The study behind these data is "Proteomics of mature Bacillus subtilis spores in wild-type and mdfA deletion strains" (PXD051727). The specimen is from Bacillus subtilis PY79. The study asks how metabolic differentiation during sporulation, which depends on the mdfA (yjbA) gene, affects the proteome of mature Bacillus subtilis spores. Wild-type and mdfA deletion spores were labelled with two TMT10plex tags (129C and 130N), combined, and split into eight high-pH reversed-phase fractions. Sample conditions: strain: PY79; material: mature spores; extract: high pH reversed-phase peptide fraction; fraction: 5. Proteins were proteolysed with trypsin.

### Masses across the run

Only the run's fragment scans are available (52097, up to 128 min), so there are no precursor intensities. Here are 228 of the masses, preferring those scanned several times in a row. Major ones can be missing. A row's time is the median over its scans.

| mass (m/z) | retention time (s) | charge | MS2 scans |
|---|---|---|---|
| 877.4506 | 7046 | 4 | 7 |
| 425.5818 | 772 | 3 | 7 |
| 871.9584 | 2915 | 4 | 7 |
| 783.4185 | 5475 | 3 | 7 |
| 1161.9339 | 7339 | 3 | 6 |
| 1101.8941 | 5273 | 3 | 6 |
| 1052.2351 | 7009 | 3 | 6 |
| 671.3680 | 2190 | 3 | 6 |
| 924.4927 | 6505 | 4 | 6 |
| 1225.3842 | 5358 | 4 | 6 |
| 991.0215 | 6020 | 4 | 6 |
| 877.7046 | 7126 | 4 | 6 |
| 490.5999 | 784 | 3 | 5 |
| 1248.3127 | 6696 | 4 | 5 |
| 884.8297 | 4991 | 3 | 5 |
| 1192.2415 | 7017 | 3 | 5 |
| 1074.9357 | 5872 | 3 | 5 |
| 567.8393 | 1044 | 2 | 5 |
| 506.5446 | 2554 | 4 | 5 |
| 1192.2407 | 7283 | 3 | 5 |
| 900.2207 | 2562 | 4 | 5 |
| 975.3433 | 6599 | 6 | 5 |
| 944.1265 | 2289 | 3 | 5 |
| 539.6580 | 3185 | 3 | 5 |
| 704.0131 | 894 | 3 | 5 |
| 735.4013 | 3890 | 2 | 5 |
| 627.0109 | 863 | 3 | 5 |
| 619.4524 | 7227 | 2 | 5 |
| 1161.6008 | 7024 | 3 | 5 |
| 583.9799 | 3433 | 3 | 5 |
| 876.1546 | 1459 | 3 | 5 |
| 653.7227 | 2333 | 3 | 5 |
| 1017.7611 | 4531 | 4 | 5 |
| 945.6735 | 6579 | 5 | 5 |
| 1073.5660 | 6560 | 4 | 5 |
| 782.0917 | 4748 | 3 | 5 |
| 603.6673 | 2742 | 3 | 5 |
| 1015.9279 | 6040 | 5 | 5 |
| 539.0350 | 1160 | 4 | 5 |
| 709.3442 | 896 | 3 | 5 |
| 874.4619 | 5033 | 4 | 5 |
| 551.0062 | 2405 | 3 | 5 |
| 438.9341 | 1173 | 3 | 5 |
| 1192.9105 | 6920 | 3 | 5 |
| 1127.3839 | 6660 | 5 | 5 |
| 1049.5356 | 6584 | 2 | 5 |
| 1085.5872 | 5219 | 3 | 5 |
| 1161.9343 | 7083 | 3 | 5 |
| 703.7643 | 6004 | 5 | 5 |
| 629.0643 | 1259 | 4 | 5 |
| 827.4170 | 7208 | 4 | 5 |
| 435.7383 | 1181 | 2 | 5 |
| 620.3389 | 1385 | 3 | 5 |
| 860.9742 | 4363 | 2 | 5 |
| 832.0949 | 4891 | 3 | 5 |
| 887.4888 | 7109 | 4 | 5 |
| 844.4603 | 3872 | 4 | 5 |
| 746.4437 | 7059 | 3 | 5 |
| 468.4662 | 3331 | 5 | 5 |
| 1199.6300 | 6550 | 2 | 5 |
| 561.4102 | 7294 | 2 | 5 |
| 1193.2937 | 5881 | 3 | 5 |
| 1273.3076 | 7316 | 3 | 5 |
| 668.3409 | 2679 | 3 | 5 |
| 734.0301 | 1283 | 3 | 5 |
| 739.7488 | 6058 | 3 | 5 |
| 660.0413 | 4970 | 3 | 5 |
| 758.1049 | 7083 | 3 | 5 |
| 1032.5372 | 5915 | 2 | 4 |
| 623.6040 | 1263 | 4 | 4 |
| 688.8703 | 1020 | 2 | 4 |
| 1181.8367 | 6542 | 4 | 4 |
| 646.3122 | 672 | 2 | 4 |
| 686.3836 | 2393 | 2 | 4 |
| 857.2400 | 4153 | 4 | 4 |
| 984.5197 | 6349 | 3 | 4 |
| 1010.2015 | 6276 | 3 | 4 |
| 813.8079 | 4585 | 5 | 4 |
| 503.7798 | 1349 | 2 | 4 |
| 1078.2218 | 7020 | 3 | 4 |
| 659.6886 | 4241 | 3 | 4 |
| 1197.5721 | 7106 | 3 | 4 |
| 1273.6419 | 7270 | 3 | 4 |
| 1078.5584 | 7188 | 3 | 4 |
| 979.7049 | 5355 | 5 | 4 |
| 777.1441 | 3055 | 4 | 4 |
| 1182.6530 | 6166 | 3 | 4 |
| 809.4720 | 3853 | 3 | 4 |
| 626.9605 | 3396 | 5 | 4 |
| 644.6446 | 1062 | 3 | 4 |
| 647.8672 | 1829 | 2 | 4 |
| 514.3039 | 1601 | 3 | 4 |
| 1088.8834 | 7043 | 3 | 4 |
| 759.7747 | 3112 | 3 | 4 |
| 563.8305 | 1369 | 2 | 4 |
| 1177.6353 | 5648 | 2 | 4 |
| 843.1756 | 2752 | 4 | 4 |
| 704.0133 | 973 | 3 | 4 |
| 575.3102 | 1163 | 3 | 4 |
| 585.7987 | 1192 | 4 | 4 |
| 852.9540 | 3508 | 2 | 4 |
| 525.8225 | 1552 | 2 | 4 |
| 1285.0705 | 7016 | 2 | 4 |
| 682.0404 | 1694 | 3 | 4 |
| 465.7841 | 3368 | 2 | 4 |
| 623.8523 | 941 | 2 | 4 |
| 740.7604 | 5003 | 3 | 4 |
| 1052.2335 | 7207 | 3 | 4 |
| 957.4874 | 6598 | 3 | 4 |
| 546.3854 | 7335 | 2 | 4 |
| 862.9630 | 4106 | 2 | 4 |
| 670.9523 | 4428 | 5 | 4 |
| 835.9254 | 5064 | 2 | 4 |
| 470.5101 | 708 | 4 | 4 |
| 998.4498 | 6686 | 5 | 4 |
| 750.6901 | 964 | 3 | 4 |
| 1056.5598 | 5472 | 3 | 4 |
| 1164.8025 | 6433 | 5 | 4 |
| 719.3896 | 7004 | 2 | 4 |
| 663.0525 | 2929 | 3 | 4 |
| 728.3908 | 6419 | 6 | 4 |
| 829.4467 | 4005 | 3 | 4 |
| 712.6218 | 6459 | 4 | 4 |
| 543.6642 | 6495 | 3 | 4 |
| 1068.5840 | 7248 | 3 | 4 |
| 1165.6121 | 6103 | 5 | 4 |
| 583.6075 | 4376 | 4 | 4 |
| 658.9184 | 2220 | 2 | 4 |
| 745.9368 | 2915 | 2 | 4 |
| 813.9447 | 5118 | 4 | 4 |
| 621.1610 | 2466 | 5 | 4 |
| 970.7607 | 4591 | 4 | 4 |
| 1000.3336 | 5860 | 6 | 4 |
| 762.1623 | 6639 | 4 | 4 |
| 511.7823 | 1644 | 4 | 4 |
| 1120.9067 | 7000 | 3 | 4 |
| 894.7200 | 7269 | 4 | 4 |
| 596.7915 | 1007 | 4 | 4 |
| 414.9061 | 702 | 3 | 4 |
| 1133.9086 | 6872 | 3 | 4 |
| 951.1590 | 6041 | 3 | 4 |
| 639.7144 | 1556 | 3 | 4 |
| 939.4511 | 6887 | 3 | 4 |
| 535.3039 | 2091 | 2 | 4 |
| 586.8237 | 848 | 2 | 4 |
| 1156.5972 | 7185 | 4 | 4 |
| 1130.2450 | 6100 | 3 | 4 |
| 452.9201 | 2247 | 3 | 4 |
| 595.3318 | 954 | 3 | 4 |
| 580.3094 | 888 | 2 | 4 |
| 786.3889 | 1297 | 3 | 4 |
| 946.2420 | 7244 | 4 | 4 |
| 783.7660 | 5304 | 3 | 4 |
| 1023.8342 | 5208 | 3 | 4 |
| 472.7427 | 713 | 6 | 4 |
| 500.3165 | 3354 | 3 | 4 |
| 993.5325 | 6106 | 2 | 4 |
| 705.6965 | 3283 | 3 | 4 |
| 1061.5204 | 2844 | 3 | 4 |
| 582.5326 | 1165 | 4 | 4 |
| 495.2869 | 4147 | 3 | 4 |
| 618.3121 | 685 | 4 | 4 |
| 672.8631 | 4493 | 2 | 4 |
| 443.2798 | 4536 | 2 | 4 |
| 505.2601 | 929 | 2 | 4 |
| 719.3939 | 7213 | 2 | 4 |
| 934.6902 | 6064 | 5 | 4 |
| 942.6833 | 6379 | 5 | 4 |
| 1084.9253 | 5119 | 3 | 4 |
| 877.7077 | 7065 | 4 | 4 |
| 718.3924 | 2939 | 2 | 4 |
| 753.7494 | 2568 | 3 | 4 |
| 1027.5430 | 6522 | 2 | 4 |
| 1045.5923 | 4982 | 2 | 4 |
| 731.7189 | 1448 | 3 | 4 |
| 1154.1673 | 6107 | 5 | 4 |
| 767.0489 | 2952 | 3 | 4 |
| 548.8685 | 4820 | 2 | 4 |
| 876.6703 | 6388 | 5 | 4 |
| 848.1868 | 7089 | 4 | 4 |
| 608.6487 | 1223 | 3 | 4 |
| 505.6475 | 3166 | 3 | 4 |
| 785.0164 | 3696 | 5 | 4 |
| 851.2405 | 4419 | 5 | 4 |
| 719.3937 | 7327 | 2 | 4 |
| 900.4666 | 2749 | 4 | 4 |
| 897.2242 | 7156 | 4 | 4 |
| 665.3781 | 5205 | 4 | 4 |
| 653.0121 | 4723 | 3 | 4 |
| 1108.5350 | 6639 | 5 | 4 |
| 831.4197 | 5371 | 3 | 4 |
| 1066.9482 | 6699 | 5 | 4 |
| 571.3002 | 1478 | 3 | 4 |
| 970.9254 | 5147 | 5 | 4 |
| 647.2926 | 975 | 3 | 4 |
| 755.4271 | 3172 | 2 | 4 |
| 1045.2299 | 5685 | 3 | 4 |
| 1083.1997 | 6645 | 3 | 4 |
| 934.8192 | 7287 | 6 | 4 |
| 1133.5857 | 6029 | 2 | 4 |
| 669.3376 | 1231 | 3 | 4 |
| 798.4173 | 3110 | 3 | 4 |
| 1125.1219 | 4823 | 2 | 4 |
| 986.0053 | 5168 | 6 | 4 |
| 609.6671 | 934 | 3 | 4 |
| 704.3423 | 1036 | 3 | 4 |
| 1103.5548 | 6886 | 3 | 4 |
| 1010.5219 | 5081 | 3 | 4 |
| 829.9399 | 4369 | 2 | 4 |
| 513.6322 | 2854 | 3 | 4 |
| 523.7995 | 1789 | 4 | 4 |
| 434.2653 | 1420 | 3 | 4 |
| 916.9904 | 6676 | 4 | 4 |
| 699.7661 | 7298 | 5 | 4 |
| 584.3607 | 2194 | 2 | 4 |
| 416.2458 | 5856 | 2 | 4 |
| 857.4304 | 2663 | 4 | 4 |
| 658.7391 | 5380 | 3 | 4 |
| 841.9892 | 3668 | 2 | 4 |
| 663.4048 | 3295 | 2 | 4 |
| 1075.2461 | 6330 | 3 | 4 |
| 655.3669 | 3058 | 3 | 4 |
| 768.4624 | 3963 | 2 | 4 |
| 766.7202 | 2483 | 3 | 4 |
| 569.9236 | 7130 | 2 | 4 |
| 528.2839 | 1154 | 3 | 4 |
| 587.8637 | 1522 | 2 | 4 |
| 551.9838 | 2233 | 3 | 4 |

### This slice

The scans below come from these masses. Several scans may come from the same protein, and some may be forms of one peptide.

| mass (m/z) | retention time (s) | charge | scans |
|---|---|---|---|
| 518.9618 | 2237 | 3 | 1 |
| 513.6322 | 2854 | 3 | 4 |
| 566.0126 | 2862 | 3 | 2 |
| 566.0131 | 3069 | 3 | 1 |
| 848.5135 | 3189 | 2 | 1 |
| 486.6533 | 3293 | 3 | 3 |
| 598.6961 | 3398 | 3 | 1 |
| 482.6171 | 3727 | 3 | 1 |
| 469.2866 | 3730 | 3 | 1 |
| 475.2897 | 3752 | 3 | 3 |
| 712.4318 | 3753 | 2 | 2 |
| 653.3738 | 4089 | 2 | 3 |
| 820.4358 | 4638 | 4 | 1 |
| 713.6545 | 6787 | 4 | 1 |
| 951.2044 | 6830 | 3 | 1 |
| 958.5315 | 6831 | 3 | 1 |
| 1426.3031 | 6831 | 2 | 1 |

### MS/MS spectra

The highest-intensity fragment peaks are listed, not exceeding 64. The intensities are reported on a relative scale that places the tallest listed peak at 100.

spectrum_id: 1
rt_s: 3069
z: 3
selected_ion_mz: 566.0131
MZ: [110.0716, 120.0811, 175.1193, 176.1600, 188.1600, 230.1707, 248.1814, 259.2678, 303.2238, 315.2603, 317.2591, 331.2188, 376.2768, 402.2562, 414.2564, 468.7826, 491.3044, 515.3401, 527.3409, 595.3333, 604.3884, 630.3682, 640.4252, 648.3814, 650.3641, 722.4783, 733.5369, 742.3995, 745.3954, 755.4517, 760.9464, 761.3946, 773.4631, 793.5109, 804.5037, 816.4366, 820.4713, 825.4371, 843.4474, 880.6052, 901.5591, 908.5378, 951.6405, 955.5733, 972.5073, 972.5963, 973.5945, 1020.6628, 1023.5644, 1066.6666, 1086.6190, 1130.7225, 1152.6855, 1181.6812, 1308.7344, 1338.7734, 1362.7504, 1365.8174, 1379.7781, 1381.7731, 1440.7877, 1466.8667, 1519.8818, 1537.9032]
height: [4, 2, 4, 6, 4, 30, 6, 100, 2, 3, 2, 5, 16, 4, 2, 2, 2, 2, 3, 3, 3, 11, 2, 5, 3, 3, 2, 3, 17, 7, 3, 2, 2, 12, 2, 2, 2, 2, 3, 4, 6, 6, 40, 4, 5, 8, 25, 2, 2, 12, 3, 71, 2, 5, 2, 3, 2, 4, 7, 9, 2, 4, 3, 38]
Peaks accounted for: 376.28 = y1 | 733.54 = y2 | 880.61 = y3 | 951.64 = y4 | 1066.67 = y5 | 1365.82 = y8 | 331.22 = b1 | 402.26 = b2 | 515.34 = b3 | 630.37 = b4 | 745.40 = b5 | 816.44 = b6 | 303.22 = a1 | 120.08 = imm. F | 230.17 = tag ion
Best hit: (+229.16)-TALDDAFK(+229.16)K(+229.16) (high, 99%)
Source protein: Trigger factor (tig, P80698)

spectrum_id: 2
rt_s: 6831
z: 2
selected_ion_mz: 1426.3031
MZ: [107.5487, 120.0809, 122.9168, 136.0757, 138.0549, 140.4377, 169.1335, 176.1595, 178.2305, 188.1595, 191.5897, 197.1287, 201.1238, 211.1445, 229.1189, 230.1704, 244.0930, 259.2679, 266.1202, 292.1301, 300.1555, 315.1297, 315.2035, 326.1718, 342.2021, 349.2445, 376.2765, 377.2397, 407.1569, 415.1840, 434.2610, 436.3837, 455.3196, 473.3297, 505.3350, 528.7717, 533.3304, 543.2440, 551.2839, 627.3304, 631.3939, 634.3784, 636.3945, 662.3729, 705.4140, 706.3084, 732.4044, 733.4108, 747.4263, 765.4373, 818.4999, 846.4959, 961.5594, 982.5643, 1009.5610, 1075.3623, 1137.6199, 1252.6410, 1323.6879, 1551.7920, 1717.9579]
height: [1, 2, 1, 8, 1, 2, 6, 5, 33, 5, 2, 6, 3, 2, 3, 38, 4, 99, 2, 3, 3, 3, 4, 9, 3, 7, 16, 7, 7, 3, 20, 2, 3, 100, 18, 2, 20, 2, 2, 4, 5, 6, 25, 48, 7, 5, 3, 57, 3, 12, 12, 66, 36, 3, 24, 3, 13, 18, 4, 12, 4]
Peaks accounted for: 376.28 = y1 | 473.33 = y2 | 636.39 = y3 | 765.44 = y4 | 961.56 = y6 | 377.24 = b1 | 434.26 = b2 | 533.33 = b3 | 662.37 = b4 | 733.41 = b5 | 846.50 = b6 | 1009.56 = b7 | 1137.62 = b8 | 1252.64 = b9 | 1323.69 = b10 | 1551.79 = b12 | 455.32 = y2-H2O | 747.43 = y4-H2O | 349.24 = a1 | 505.34 = a3 | 634.38 = a4 | 705.41 = a5 | 818.50 = a6 | 169.13 = int. PV-CO | 197.13 = int. PV | 201.12 = int. VE-CO | 211.14 = int. LP | 229.12 = int. VE | 244.09 = int. QD | 292.13 = int. YQ | 300.16 = int. VEA | 315.13 = int. QDA | 326.17 = int. PVE | 342.20 = int. LDI | 407.16 = int. YQD | 415.18 = int. DALD | 120.08 = imm. F | 136.08 = imm. Y | 230.17 = tag ion
Best hit: (+229.16)-FGVEALYQDALDILLPVEYPK(+229.16) (high, 99%)
Source protein: Trigger factor (tig, P80698)

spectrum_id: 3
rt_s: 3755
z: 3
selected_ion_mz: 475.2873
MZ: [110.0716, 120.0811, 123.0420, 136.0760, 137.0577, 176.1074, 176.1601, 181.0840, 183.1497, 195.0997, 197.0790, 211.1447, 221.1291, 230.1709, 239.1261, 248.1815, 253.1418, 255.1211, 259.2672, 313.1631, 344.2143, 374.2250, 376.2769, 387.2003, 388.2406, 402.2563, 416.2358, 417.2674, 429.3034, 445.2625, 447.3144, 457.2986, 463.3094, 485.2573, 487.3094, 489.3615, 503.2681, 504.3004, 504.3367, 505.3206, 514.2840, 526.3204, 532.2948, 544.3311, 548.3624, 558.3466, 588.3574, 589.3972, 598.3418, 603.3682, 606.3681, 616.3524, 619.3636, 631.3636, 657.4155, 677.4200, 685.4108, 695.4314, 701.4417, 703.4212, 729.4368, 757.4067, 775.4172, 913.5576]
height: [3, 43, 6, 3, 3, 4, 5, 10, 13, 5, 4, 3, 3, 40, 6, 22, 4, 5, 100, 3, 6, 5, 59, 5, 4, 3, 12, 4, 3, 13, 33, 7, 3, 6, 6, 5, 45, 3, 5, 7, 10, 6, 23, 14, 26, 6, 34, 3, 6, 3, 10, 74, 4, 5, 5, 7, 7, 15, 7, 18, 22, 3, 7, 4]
Peaks accounted for: 376.28 = y1 | 447.31 = y2 | 548.36 = y3 | 695.43 = y4 | 416.24 = b2 | 503.27 = b3 | 616.35 = b4 | 729.44 = b5 | 429.30 = y2-H2O | 677.42 = y4-H2O | 485.26 = b3-H2O | 598.34 = b4-H2O | 388.24 = a2 | 588.36 = a4 | 701.44 = a5 | 120.08 = imm. F | 230.17 = tag ion
Best hit: (+229.16)-GESLIFTAK(+229.16) (fairly high, 85%)
Source protein: Trigger factor (tig, P80698)

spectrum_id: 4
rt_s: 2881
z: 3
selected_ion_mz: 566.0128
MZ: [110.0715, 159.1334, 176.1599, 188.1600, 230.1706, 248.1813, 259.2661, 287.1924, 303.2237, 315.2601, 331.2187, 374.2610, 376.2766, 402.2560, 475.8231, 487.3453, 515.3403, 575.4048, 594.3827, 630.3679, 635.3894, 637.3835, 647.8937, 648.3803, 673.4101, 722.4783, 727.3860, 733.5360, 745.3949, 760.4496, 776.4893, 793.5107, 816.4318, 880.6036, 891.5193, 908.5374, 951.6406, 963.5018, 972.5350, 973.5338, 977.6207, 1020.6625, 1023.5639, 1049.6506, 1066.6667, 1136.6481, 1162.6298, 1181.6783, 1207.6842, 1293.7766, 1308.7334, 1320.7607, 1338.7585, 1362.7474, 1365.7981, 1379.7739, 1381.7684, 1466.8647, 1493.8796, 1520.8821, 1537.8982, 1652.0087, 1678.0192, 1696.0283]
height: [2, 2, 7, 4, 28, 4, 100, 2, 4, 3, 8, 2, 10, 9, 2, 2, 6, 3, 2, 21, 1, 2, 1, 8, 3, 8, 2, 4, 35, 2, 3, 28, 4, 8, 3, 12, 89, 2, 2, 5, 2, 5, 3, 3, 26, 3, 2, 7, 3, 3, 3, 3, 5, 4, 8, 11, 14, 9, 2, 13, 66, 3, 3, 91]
The same precursor as scan 1, but 3 min earlier. The peaks in common include scan 1's b4, b5, b6, y1, y2, y3, y4 and y5.
Peaks accounted for: 376.28 = y1 | 733.54 = y2 | 880.60 = y3 | 951.64 = y4 | 1066.67 = y5 | 647.89 = y7 2+ | 331.22 = b1 | 402.26 = b2 | 515.34 = b3 | 630.37 = b4 | 745.39 = b5 | 816.43 = b6 | 963.50 = b7 | 1320.76 = b8 | 1049.65 = y5-NH3 | 727.39 = b5-H2O | 303.22 = a1 | 374.26 = a2 | 487.35 = a3 | 1696.03 = p | 230.17 = tag ion
Best hit: (+229.16)-TALDDAFK(+229.16)K(+229.16) (high, 99%)
Source protein: Trigger factor (tig, P80698)

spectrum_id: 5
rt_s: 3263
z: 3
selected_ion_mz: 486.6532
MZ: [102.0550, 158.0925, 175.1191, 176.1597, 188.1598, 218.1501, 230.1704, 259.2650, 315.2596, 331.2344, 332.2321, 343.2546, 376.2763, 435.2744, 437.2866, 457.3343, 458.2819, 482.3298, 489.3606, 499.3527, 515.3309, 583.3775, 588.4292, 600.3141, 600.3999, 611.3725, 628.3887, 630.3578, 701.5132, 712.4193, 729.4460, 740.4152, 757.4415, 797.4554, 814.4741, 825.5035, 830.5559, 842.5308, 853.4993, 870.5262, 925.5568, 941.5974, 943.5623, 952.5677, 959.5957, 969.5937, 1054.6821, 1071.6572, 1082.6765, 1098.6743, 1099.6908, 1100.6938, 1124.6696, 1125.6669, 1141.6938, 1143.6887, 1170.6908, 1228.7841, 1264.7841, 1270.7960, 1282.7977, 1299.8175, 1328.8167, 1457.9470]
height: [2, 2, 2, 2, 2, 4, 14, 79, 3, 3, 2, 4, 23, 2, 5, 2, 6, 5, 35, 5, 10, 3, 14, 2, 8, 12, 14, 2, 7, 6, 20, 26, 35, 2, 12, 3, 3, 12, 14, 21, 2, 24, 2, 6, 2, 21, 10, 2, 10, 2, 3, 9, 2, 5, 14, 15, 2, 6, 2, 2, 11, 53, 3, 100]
Peaks accounted for: 376.28 = y1 | 489.36 = y2 | 588.43 = y3 | 701.51 = y4 | 830.56 = y5 | 959.60 = y6 | 343.25 = b1 | 499.35 = b2 | 757.44 = b4 | 870.53 = b5 | 969.59 = b6 | 1082.68 = b7 | 1098.67 = y7-NH3 | 482.33 = b2-NH3 | 611.37 = b3-NH3 | 740.42 = b4-NH3 | 853.50 = b5-NH3 | 952.57 = b6-NH3 | 315.26 = a1 | 600.40 = a3 | 729.45 = a4 | 842.53 = a5 | 941.60 = a6 | 1054.68 = a7 | 1457.95 = p | 102.06 = imm. E | 230.17 = tag ion
Best hit: (+229.16)-LREELVLK(+229.16) (high, 99%)
Source protein: Trigger factor (tig, P80698)

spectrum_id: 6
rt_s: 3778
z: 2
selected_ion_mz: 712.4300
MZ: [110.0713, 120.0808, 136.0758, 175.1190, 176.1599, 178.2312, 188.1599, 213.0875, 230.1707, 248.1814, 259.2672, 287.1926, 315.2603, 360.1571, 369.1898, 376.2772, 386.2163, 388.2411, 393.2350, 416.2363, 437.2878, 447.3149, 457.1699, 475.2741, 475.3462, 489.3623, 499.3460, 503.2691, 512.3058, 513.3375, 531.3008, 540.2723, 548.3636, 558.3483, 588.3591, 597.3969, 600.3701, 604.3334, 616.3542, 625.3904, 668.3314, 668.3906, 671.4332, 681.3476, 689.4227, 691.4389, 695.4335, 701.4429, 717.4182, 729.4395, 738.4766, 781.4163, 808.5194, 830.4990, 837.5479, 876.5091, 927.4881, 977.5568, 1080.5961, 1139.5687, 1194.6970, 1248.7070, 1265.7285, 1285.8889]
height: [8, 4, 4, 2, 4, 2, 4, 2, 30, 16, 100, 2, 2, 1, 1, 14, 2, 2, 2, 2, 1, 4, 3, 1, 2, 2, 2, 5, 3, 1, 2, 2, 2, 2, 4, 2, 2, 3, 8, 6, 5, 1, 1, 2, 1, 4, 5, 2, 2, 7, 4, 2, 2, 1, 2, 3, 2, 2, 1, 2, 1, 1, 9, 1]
Same neutral mass as scan 3, at another charge and at about the same time. The peaks in common include that scan's b2, b3, b4, b5, y1, y2, y3 and y4.
Peaks accounted for: 376.28 = y1 | 447.31 = y2 | 548.36 = y3 | 695.43 = y4 | 808.52 = y5 | 287.19 = b1 | 416.24 = b2 | 503.27 = b3 | 616.35 = b4 | 729.44 = b5 | 876.51 = b6 | 977.56 = b7 | 388.24 = a2 | 475.27 = a3 | 588.36 = a4 | 701.44 = a5 | 120.08 = imm. F | 230.17 = tag ion
Best hit: (+229.16)-GESLIFTAK(+229.16) (fairly high, 95%)
Source protein: Trigger factor (tig, P80698)

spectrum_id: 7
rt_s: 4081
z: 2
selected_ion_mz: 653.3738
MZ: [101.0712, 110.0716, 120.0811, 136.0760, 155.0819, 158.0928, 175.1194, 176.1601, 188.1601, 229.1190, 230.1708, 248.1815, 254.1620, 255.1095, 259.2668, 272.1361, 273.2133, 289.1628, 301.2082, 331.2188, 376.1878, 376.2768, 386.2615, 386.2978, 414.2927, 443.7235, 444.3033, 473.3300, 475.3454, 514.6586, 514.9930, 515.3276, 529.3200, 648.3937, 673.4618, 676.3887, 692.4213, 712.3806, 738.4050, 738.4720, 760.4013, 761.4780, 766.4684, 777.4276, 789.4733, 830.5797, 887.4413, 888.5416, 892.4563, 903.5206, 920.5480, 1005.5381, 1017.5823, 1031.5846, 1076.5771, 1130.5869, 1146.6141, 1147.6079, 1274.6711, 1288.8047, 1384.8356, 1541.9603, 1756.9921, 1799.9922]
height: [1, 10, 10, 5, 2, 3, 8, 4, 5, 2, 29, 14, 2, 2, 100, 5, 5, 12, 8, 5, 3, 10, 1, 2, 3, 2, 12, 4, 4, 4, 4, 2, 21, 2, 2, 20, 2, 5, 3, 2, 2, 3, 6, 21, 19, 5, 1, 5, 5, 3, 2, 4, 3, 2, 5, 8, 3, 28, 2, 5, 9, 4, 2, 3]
Peaks accounted for: 175.12 = y1 | 289.16 = y2 | 777.43 = y6 | 892.46 = y7 | 1005.54 = y8 | 301.21 = b1 | 414.29 = b2 | 529.32 = b3 | 676.39 = b4 | 789.47 = b5 | 888.54 = b6 | 1017.58 = b7 | 158.09 = y1-NH3 | 272.14 = y2-NH3 | 760.40 = y6-NH3 | 273.21 = a1 | 386.30 = a2 | 648.39 = a4 | 761.48 = a5 | 376.19 = int. IDF | 120.08 = imm. F | 230.17 = tag ion
Best hit: (+229.16)-AIDFLVENR (high, 99%)
Source protein: Trigger factor (tig, P80698)

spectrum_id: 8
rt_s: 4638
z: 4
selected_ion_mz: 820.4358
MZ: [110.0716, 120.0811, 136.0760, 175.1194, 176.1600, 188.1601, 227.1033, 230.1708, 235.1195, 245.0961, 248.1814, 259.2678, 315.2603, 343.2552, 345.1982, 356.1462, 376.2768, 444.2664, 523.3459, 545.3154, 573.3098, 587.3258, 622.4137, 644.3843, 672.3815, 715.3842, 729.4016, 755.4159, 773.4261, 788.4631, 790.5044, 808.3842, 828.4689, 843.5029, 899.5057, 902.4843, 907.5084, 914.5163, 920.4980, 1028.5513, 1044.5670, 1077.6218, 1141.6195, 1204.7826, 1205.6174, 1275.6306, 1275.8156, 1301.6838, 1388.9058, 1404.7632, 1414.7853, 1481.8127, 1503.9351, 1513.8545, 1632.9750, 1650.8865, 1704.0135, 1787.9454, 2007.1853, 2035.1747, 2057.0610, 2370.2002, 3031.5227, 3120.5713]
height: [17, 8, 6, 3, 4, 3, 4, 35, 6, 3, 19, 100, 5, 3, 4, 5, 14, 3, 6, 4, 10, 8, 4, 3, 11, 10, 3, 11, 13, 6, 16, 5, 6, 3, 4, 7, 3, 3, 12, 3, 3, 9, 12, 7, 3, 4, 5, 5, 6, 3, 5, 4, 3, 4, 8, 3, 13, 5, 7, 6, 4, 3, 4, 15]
Peaks accounted for: 376.28 = y1 | 523.35 = y2 | 622.41 = y3 | 790.50 = y5 | 1204.78 = y7 | 1275.82 = y8 | 1388.91 = y9 | 1503.94 = y10 | 1632.98 = y11 | 1704.01 = y12 | 345.20 = b1 | 444.27 = b2 | 573.31 = b3 | 672.38 = b4 | 773.43 = b5 | 920.50 = b6 | 1275.63 = b9 | 843.50 = y12-H2O 2+ | 755.42 = b5-H2O | 902.48 = b6-H2O | 545.32 = a3 | 644.38 = a4 | 356.15 = int. PEE | 110.07 = imm. H | 120.08 = imm. F | 136.08 = imm. Y | 230.17 = tag ion
Best hit: (+229.16)-DVEVTFPEEYHAEDLAGK(+229.16)PAVFK(+229.16) (fairly high, 90%)
Source protein: Trigger factor (tig, P80698)

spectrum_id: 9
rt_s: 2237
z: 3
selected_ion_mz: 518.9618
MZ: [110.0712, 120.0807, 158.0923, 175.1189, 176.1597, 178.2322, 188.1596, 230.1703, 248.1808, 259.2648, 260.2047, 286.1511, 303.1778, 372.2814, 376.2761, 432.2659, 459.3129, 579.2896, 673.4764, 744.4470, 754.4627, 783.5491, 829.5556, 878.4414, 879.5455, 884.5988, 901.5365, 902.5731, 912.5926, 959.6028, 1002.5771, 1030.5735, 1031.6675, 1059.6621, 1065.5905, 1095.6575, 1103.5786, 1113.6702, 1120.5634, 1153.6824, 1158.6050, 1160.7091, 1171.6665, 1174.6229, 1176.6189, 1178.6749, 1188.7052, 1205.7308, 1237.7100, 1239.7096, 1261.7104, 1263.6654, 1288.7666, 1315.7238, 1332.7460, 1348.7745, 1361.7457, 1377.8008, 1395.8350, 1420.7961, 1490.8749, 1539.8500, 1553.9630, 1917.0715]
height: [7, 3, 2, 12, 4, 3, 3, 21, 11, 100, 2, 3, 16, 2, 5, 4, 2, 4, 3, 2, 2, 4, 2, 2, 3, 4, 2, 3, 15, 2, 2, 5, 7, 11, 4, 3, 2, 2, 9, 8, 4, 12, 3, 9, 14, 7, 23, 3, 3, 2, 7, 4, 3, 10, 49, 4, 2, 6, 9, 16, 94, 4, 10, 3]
Peaks accounted for: 175.12 = y1 | 303.18 = y2 | 579.29 = y4 | 1065.59 = y6 | 1178.67 = y7 | 158.09 = y1-NH3 | 286.15 = y2-NH3 | 783.55 = b3-CH4SO | 912.59 = b4-CH4SO | 1059.66 = b5-CH4SO | 1188.71 = b6-CH4SO | 120.08 = imm. F | 230.17 = tag ion
Best hit: (+229.16)-M(+15.99)LK(+229.16)EFEQR (fairly high, 90%)
Source protein: Trigger factor (tig, P80698)

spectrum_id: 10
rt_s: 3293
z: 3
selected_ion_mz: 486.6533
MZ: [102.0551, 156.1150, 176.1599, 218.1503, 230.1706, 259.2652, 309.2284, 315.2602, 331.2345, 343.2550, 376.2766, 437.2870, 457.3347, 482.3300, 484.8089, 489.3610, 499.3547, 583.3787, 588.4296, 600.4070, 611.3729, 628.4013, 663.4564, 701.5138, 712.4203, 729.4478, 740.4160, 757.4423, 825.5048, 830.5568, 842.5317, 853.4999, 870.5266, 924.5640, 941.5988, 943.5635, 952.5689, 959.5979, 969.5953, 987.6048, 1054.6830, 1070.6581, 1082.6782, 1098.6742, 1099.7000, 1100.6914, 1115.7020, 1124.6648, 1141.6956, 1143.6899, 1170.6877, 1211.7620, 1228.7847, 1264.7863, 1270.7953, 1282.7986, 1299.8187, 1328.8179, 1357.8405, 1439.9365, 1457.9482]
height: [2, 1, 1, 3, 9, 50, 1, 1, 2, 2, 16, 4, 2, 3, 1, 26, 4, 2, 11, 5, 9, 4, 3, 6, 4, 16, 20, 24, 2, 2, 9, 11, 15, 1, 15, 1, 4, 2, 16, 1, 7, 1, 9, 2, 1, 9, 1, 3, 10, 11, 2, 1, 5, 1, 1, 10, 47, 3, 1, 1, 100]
The same precursor as scan 5. The peaks in common include scan 5's b6, b7, y1, y2, y3, y4, y5 and y6.
Peaks accounted for: 376.28 = y1 | 489.36 = y2 | 588.43 = y3 | 701.51 = y4 | 830.56 = y5 | 959.60 = y6 | 1115.70 = y7 | 343.26 = b1 | 499.35 = b2 | 628.40 = b3 | 757.44 = b4 | 870.53 = b5 | 969.60 = b6 | 1082.68 = b7 | 1098.67 = y7-NH3 | 482.33 = b2-NH3 | 611.37 = b3-NH3 | 740.42 = b4-NH3 | 853.50 = b5-NH3 | 952.57 = b6-NH3 | 315.26 = a1 | 600.41 = a3 | 729.45 = a4 | 842.53 = a5 | 941.60 = a6 | 1054.68 = a7 | 1457.95 = p | 102.06 = imm. E | 230.17 = tag ion
Best hit: (+229.16)-LREELVLK(+229.16) (high, 99%)
Source protein: Trigger factor (tig, P80698)

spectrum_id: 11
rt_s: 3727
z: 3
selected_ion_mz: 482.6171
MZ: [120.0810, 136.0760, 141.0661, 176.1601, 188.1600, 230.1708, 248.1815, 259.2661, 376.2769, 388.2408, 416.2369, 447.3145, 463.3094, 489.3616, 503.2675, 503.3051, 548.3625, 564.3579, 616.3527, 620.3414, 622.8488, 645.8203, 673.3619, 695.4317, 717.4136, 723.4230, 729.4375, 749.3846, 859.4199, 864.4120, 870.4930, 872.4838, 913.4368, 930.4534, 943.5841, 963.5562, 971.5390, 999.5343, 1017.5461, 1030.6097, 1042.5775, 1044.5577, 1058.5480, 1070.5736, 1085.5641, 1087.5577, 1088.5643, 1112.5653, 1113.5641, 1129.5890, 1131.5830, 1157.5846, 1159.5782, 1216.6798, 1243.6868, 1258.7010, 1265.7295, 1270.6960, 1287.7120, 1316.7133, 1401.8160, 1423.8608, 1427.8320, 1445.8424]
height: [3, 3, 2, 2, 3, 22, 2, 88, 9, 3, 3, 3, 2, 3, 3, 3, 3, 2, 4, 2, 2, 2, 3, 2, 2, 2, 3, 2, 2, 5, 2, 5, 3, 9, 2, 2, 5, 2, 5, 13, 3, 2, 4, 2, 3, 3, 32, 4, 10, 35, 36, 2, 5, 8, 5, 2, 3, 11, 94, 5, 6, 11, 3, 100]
Peaks accounted for: none made
Best hit: no confident match

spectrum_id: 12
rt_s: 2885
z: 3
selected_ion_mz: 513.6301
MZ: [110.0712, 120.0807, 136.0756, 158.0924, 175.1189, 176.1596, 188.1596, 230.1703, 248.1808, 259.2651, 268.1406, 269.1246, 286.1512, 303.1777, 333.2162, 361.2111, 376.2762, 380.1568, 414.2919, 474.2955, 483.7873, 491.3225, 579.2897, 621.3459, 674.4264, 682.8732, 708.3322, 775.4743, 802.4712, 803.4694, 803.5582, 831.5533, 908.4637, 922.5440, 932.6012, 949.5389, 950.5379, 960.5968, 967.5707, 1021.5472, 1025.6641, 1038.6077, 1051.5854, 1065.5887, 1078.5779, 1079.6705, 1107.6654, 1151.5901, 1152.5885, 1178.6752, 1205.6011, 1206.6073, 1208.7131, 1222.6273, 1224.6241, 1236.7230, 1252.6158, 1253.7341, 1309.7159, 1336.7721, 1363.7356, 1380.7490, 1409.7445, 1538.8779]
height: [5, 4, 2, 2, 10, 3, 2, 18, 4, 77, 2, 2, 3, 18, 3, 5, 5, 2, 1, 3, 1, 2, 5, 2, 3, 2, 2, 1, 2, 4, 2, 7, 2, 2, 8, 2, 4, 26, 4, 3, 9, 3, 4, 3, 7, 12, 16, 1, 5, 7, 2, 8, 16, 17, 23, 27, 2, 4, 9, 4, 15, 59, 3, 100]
Against scan 9, the neutral mass is about 16.00 Da lighter. Recurring here: scan 9's y1, y2, y4, y6 and y7.
Peaks accounted for: 175.12 = y1 | 303.18 = y2 | 579.29 = y4 | 708.33 = y5 | 1065.59 = y6 | 1178.68 = y7 | 361.21 = b1 | 474.30 = b2 | 831.55 = b3 | 960.60 = b4 | 1107.67 = b5 | 158.09 = y1-NH3 | 286.15 = y2-NH3 | 333.22 = a1 | 803.56 = a3 | 932.60 = a4 | 1079.67 = a5 | 1538.88 = p | 120.08 = imm. F | 230.17 = tag ion
Best hit: (+229.16)-MLK(+229.16)EFEQR (high, 99%)
Source protein: Trigger factor (tig, P80698)

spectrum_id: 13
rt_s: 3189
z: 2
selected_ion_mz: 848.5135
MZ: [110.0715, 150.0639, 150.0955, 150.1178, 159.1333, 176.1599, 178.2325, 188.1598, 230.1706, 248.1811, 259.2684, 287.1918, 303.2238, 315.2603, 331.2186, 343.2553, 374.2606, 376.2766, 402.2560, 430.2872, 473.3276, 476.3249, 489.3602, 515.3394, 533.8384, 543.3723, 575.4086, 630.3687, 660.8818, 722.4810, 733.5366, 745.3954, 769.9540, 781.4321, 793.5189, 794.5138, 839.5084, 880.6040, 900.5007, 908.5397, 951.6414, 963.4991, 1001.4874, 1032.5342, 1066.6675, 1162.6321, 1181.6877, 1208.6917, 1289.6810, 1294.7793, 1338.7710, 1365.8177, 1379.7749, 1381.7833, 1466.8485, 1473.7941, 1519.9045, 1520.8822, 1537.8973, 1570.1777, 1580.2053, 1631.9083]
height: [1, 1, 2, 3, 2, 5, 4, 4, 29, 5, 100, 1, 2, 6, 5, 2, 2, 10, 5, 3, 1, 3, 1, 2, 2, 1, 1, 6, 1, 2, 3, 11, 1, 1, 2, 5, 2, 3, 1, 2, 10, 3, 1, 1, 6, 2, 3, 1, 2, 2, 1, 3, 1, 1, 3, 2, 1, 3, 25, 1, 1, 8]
Same neutral mass as scan 4, at another charge, but 5 min later. Recurring here: scan 4's b4, b5, b7, y1, y2, y3, y4 and y5.
Peaks accounted for: 376.28 = y1 | 733.54 = y2 | 880.60 = y3 | 951.64 = y4 | 476.32 = y4 2+ | 1066.67 = y5 | 533.84 = y5 2+ | 1181.69 = y6 | 1294.78 = y7 | 1365.82 = y8 | 331.22 = b1 | 402.26 = b2 | 515.34 = b3 | 630.37 = b4 | 745.40 = b5 | 963.50 = b7 | 660.88 = b8 2+ | 303.22 = a1 | 374.26 = a2 | 839.51 = p-H2O 2+ | 230.17 = tag ion
Best hit: (+229.16)-TALDDAFK(+229.16)K(+229.16) (high, 99%)
Source protein: Trigger factor (tig, P80698)

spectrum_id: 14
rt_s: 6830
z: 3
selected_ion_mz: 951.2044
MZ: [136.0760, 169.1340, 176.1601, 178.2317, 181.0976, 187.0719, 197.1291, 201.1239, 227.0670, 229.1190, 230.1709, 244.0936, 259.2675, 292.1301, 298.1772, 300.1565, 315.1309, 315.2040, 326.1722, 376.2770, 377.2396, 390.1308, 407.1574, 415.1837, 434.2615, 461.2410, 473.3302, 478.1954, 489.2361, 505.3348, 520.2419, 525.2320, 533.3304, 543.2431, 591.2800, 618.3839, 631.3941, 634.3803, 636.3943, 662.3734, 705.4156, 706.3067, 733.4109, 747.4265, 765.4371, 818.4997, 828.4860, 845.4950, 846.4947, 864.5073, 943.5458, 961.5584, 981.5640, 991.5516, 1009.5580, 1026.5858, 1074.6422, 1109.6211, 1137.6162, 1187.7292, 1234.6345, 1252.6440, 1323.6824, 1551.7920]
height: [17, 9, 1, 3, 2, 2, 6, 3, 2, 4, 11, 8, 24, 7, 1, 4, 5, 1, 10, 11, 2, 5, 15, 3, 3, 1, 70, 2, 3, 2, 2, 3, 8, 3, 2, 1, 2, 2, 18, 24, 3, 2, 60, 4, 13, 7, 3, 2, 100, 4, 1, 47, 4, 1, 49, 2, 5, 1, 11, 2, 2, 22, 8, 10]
Same neutral mass as scan 2, at another charge and at about the same time. Recurring here: that scan's b9, b10, b12, y1, y2, y3, y4 and y6.
Peaks accounted for: 376.28 = y1 | 473.33 = y2 | 636.39 = y3 | 765.44 = y4 | 864.51 = y5 | 961.56 = y6 | 1074.64 = y7 | 1187.73 = y8 | 377.24 = b1 | 434.26 = b2 | 533.33 = b3 | 662.37 = b4 | 733.41 = b5 | 846.49 = b6 | 1009.56 = b7 | 1137.62 = b8 | 1252.64 = b9 | 1323.68 = b10 | 1551.79 = b12 | 618.38 = y3-H2O | 747.43 = y4-H2O | 943.55 = y6-H2O | 828.49 = b6-H2O | 991.55 = b7-H2O | 1234.63 = b9-H2O | 505.33 = a3 | 634.38 = a4 | 705.42 = a5 | 818.50 = a6 | 981.56 = a7 | 1109.62 = a8 | 169.13 = int. PV-CO | 187.07 = int. DA | 197.13 = int. PV | 201.12 = int. VE-CO | 229.12 = int. VE | 244.09 = int. QD | 292.13 = int. YQ | 300.16 = int. VEA | 315.13 = int. QDA | 326.17 = int. PVE | 407.16 = int. YQD | 415.18 = int. DALD | 478.20 = int. YQDA | 489.24 = int. PVEY | 520.24 = int. LYQD | 136.08 = imm. Y | 230.17 = tag ion
Best hit: (+229.16)-FGVEALYQDALDILLPVEYPK(+229.16) (high, 99%)
Source protein: Trigger factor (tig, P80698)

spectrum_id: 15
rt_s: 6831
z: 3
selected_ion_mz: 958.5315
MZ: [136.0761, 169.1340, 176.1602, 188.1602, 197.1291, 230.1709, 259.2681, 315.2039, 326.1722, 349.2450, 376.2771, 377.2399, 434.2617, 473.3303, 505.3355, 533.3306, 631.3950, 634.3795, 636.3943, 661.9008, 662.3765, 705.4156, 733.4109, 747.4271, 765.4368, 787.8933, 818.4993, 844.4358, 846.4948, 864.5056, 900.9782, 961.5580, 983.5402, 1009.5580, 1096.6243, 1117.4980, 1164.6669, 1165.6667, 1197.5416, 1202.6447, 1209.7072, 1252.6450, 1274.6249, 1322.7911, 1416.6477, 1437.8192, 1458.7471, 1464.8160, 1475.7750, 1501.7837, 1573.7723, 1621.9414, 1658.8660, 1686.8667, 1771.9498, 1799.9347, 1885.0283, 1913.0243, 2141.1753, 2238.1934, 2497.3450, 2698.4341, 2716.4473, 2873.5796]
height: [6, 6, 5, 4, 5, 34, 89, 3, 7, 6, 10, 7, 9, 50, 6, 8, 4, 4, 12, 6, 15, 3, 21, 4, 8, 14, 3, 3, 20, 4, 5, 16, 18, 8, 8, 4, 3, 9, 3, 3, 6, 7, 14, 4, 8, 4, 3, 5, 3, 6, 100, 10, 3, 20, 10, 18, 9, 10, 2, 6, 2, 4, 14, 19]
Compared with scan 2, this peptide measures about 21.98 Da heavier. The peaks in common include that scan's b6, b7, b9, y1, y2, y3, y4 and y6. Shifted by that mass: that scan's b12 to 1573.77.
Peaks accounted for: 376.28 = y1 | 473.33 = y2 | 636.39 = y3 | 765.44 = y4 | 864.51 = y5 | 961.56 = y6 | 1437.82 = y10 | 1621.94 = y12 | 2141.18 = y16 | 2497.35 = y20 | 377.24 = b1 | 434.26 = b2 | 533.33 = b3 | 662.38 = b4 | 733.41 = b5 | 846.49 = b6 | 1009.56 = b7 | 1252.65 = b9 | 1573.77 = b12 | 1686.87 = b13 | 1799.93 = b14 | 1913.02 = b15 | 2238.19 = b18 | 747.43 = y4-H2O | 349.25 = a1 | 505.34 = a3 | 634.38 = a4 | 705.42 = a5 | 818.50 = a6 | 1658.87 = a13 | 1771.95 = a14 | 1885.03 = a15 | 2873.58 = p | 169.13 = int. PV-CO | 197.13 = int. PV | 326.17 = int. PVE | 136.08 = imm. Y | 230.17 = tag ion
Best hit: (+229.16)-FGVEALYQDALDILLPVEYPK(+229.16) and a sodium ion in place of a proton (+21.982 Da), position not fixed by the fragments (fairly high, 90%)
Source protein: Trigger factor (tig, P80698)

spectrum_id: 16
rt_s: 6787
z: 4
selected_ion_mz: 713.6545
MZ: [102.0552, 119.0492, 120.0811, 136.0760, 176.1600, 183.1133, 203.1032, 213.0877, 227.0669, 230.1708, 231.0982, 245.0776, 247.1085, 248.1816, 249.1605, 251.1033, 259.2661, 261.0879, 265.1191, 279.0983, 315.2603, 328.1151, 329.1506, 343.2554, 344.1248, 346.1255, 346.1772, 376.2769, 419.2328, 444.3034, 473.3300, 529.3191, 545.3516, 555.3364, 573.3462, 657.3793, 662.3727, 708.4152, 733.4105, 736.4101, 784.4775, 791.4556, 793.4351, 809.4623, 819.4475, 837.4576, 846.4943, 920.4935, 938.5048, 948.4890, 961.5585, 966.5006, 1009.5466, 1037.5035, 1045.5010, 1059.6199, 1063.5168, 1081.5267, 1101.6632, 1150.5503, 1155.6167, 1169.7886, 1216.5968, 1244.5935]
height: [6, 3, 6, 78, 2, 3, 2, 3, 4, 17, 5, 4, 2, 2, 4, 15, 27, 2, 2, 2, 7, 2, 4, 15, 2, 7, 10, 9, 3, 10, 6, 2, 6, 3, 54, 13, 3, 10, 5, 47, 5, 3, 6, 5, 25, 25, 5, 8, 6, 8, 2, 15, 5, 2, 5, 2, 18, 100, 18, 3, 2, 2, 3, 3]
Same neutral mass as scan 14, at another charge. The peaks in common include that scan's b4, b5, b6, y1, y2 and y6.
Peaks accounted for: 376.28 = y1 | 473.33 = y2 | 961.56 = y6 | 662.37 = b4 | 733.41 = b5 | 846.49 = b6 | 102.06 = imm. E | 120.08 = imm. F | 136.08 = imm. Y | 230.17 = tag ion
Best hit: (+229.16)-FGVEALYQDALDILLPVEYPK(+229.16) (fairly high, 90%)
Source protein: Trigger factor (tig, P80698)

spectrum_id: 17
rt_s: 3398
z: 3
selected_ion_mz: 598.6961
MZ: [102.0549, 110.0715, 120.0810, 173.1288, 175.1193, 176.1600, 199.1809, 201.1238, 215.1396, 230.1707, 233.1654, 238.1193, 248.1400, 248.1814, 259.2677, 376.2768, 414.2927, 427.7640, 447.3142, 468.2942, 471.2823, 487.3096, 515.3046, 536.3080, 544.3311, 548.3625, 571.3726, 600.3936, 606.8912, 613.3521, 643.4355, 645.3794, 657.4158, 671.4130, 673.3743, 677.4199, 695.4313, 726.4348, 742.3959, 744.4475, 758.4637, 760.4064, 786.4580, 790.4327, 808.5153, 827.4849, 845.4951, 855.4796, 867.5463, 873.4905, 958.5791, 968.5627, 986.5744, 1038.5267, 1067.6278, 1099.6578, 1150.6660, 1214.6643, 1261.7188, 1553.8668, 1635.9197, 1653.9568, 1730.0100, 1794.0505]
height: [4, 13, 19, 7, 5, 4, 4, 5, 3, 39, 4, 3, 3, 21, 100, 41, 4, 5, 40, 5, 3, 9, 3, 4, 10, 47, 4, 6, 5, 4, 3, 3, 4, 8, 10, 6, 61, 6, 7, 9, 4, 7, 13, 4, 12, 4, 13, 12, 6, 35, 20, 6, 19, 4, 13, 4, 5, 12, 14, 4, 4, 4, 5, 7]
Against scan 6, the neutral mass is about 370.22 Da heavier. Recurring here: that scan's y1, y2, y3, y4 and y5. Moved by the same mass: scan 6's b1 to 657.42 (b4 here), b2 to 786.46 (b5 here), b3 to 873.49 (b6 here), b4 to 986.57 (b7 here), b5 to 1099.66 (b8 here).
Peaks accounted for: 376.28 = y1 | 447.31 = y2 | 548.36 = y3 | 695.43 = y4 | 808.52 = y5 | 600.39 = b3 | 657.42 = b4 | 786.46 = b5 | 873.49 = b6 | 986.57 = b7 | 1099.66 = b8 | 677.42 = y4-H2O | 855.48 = b6-H2O | 968.56 = b7-H2O | 215.14 = a2 | 758.46 = a5 | 845.50 = a6 | 958.58 = a7 | 173.13 = int. SL-CO | 201.12 = int. SL | 487.31 = int. EK(+229.16) | 544.33 = int. EK(+229.16)G | 673.37 = int. EK(+229.16)GE | 102.05 = imm. E | 120.08 = imm. F | 230.17 = tag ion
Best hit: IEK(+229.16)GESLIFTAK(+229.16) (high, 99%)
Source protein: Trigger factor (tig, P80698)

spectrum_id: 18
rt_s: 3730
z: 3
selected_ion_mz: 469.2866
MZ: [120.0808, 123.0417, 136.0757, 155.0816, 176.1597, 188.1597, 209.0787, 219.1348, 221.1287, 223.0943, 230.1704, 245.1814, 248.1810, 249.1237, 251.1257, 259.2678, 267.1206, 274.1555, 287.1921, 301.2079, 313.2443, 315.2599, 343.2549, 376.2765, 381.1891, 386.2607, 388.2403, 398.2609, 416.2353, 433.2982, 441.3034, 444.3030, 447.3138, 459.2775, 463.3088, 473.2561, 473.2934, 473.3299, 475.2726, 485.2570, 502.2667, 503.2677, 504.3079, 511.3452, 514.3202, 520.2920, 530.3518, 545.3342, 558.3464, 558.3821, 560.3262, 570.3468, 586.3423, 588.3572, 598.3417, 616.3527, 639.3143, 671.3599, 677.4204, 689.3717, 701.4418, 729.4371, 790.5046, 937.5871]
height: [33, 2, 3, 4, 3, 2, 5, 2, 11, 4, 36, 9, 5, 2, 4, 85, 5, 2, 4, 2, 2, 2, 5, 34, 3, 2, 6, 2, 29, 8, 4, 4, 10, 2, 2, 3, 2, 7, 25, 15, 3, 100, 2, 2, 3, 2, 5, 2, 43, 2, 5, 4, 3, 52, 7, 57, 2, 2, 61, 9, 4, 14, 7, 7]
Compared with scan 3, the neutral mass is about 18.00 Da lighter. The peaks in common include that scan's b2, b3, b4, b5, y1 and y2. Shifted by that mass: scan 3's y3 to 530.35, y4 to 677.42.
Peaks accounted for: 376.28 = y1 | 447.31 = y2 | 530.35 = y3 | 677.42 = y4 | 790.50 = y5 | 287.19 = b1 | 416.24 = b2 | 503.27 = b3 | 616.35 = b4 | 729.44 = b5 | 485.26 = b3-H2O | 598.34 = b4-H2O | 388.24 = a2 | 475.27 = a3 | 588.36 = a4 | 701.44 = a5 | 155.08 = int. T(-18.01)A | 120.08 = imm. F | 230.17 = tag ion
Best hit: (+229.16)-GESLIFT(-18.01)AK(+229.16) (fairly high, 85%)
Source protein: Trigger factor (tig, P80698)

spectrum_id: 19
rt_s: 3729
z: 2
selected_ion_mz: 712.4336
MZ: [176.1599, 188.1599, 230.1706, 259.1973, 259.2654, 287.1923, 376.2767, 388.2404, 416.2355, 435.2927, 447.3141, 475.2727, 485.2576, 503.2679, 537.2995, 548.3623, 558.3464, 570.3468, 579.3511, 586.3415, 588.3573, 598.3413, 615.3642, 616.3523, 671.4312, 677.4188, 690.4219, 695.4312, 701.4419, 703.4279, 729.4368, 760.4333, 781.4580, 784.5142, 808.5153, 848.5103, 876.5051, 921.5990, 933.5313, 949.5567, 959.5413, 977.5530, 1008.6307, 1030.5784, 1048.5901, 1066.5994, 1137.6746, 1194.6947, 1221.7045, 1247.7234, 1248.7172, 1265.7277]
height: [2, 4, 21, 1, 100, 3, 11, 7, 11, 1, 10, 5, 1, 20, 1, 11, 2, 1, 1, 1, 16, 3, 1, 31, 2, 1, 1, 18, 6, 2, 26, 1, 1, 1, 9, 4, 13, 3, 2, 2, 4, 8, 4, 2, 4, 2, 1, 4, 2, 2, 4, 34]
The same precursor as scan 6. Shared peaks include scan 6's b5, b6, b7, y1, y2, y3, y4 and y5.
Peaks accounted for: 376.28 = y1 | 447.31 = y2 | 548.36 = y3 | 695.43 = y4 | 808.52 = y5 | 921.60 = y6 | 1008.63 = y7 | 1137.67 = y8 | 287.19 = b1 | 416.24 = b2 | 503.27 = b3 | 616.35 = b4 | 729.44 = b5 | 876.51 = b6 | 977.55 = b7 | 1048.59 = b8 | 677.42 = y4-H2O | 485.26 = b3-H2O | 598.34 = b4-H2O | 959.54 = b7-H2O | 1030.58 = b8-H2O | 259.20 = a1 | 388.24 = a2 | 475.27 = a3 | 588.36 = a4 | 701.44 = a5 | 848.51 = a6 | 949.56 = a7 | 703.43 = p-H2O 2+ | 230.17 = tag ion
Best hit: (+229.16)-GESLIFTAK(+229.16) (fairly high, 95%)
Source protein: Trigger factor (tig, P80698)

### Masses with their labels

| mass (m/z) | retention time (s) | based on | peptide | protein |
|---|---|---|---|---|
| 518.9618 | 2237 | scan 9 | (+229.16)-M(+15.99)LK(+229.16)EFEQR | tig |
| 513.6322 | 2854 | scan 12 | (+229.16)-MLK(+229.16)EFEQR | tig |
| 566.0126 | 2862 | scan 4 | (+229.16)-TALDDAFK(+229.16)K(+229.16) | tig |
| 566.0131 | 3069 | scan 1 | (+229.16)-TALDDAFK(+229.16)K(+229.16) | tig |
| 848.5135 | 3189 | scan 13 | (+229.16)-TALDDAFK(+229.16)K(+229.16) | tig |
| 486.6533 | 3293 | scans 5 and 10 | (+229.16)-LREELVLK(+229.16) | tig |
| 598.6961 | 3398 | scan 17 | IEK(+229.16)GESLIFTAK(+229.16) | tig |
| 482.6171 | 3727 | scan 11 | no label | - |
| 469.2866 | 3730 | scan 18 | (+229.16)-GESLIFT(-18.01)AK(+229.16) | tig |
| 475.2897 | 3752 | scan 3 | (+229.16)-GESLIFTAK(+229.16) | tig |
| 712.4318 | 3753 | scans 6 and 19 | (+229.16)-GESLIFTAK(+229.16) | tig |
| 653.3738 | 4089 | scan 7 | (+229.16)-AIDFLVENR | tig |
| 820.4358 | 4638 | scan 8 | (+229.16)-DVEVTFPEEYHAEDLAGK(+229.16)PAVFK(+229.16) | tig |
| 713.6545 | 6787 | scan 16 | (+229.16)-FGVEALYQDALDILLPVEYPK(+229.16) | tig |
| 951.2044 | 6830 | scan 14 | (+229.16)-FGVEALYQDALDILLPVEYPK(+229.16) | tig |
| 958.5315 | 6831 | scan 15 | (+229.16)-FGVEALYQDALDILLPVEYPK(+229.16) and a sodium ion in place of a proton (+21.982 Da), position not fixed by the fragments | tig |
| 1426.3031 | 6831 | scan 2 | (+229.16)-FGVEALYQDALDILLPVEYPK(+229.16) | tig |

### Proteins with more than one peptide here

- Scans 1, 2, 3, 4, 5, 6, 7, 8, 9, 10, 12, 13, 14, 15, 16, 17, 18 and 19: 8 peptides of Trigger factor (tig, P80698). These scans cover residues 26-34, 58-78, 98-109, 214-236, 288-295, 316-323 and 416-424 of its 424 residues.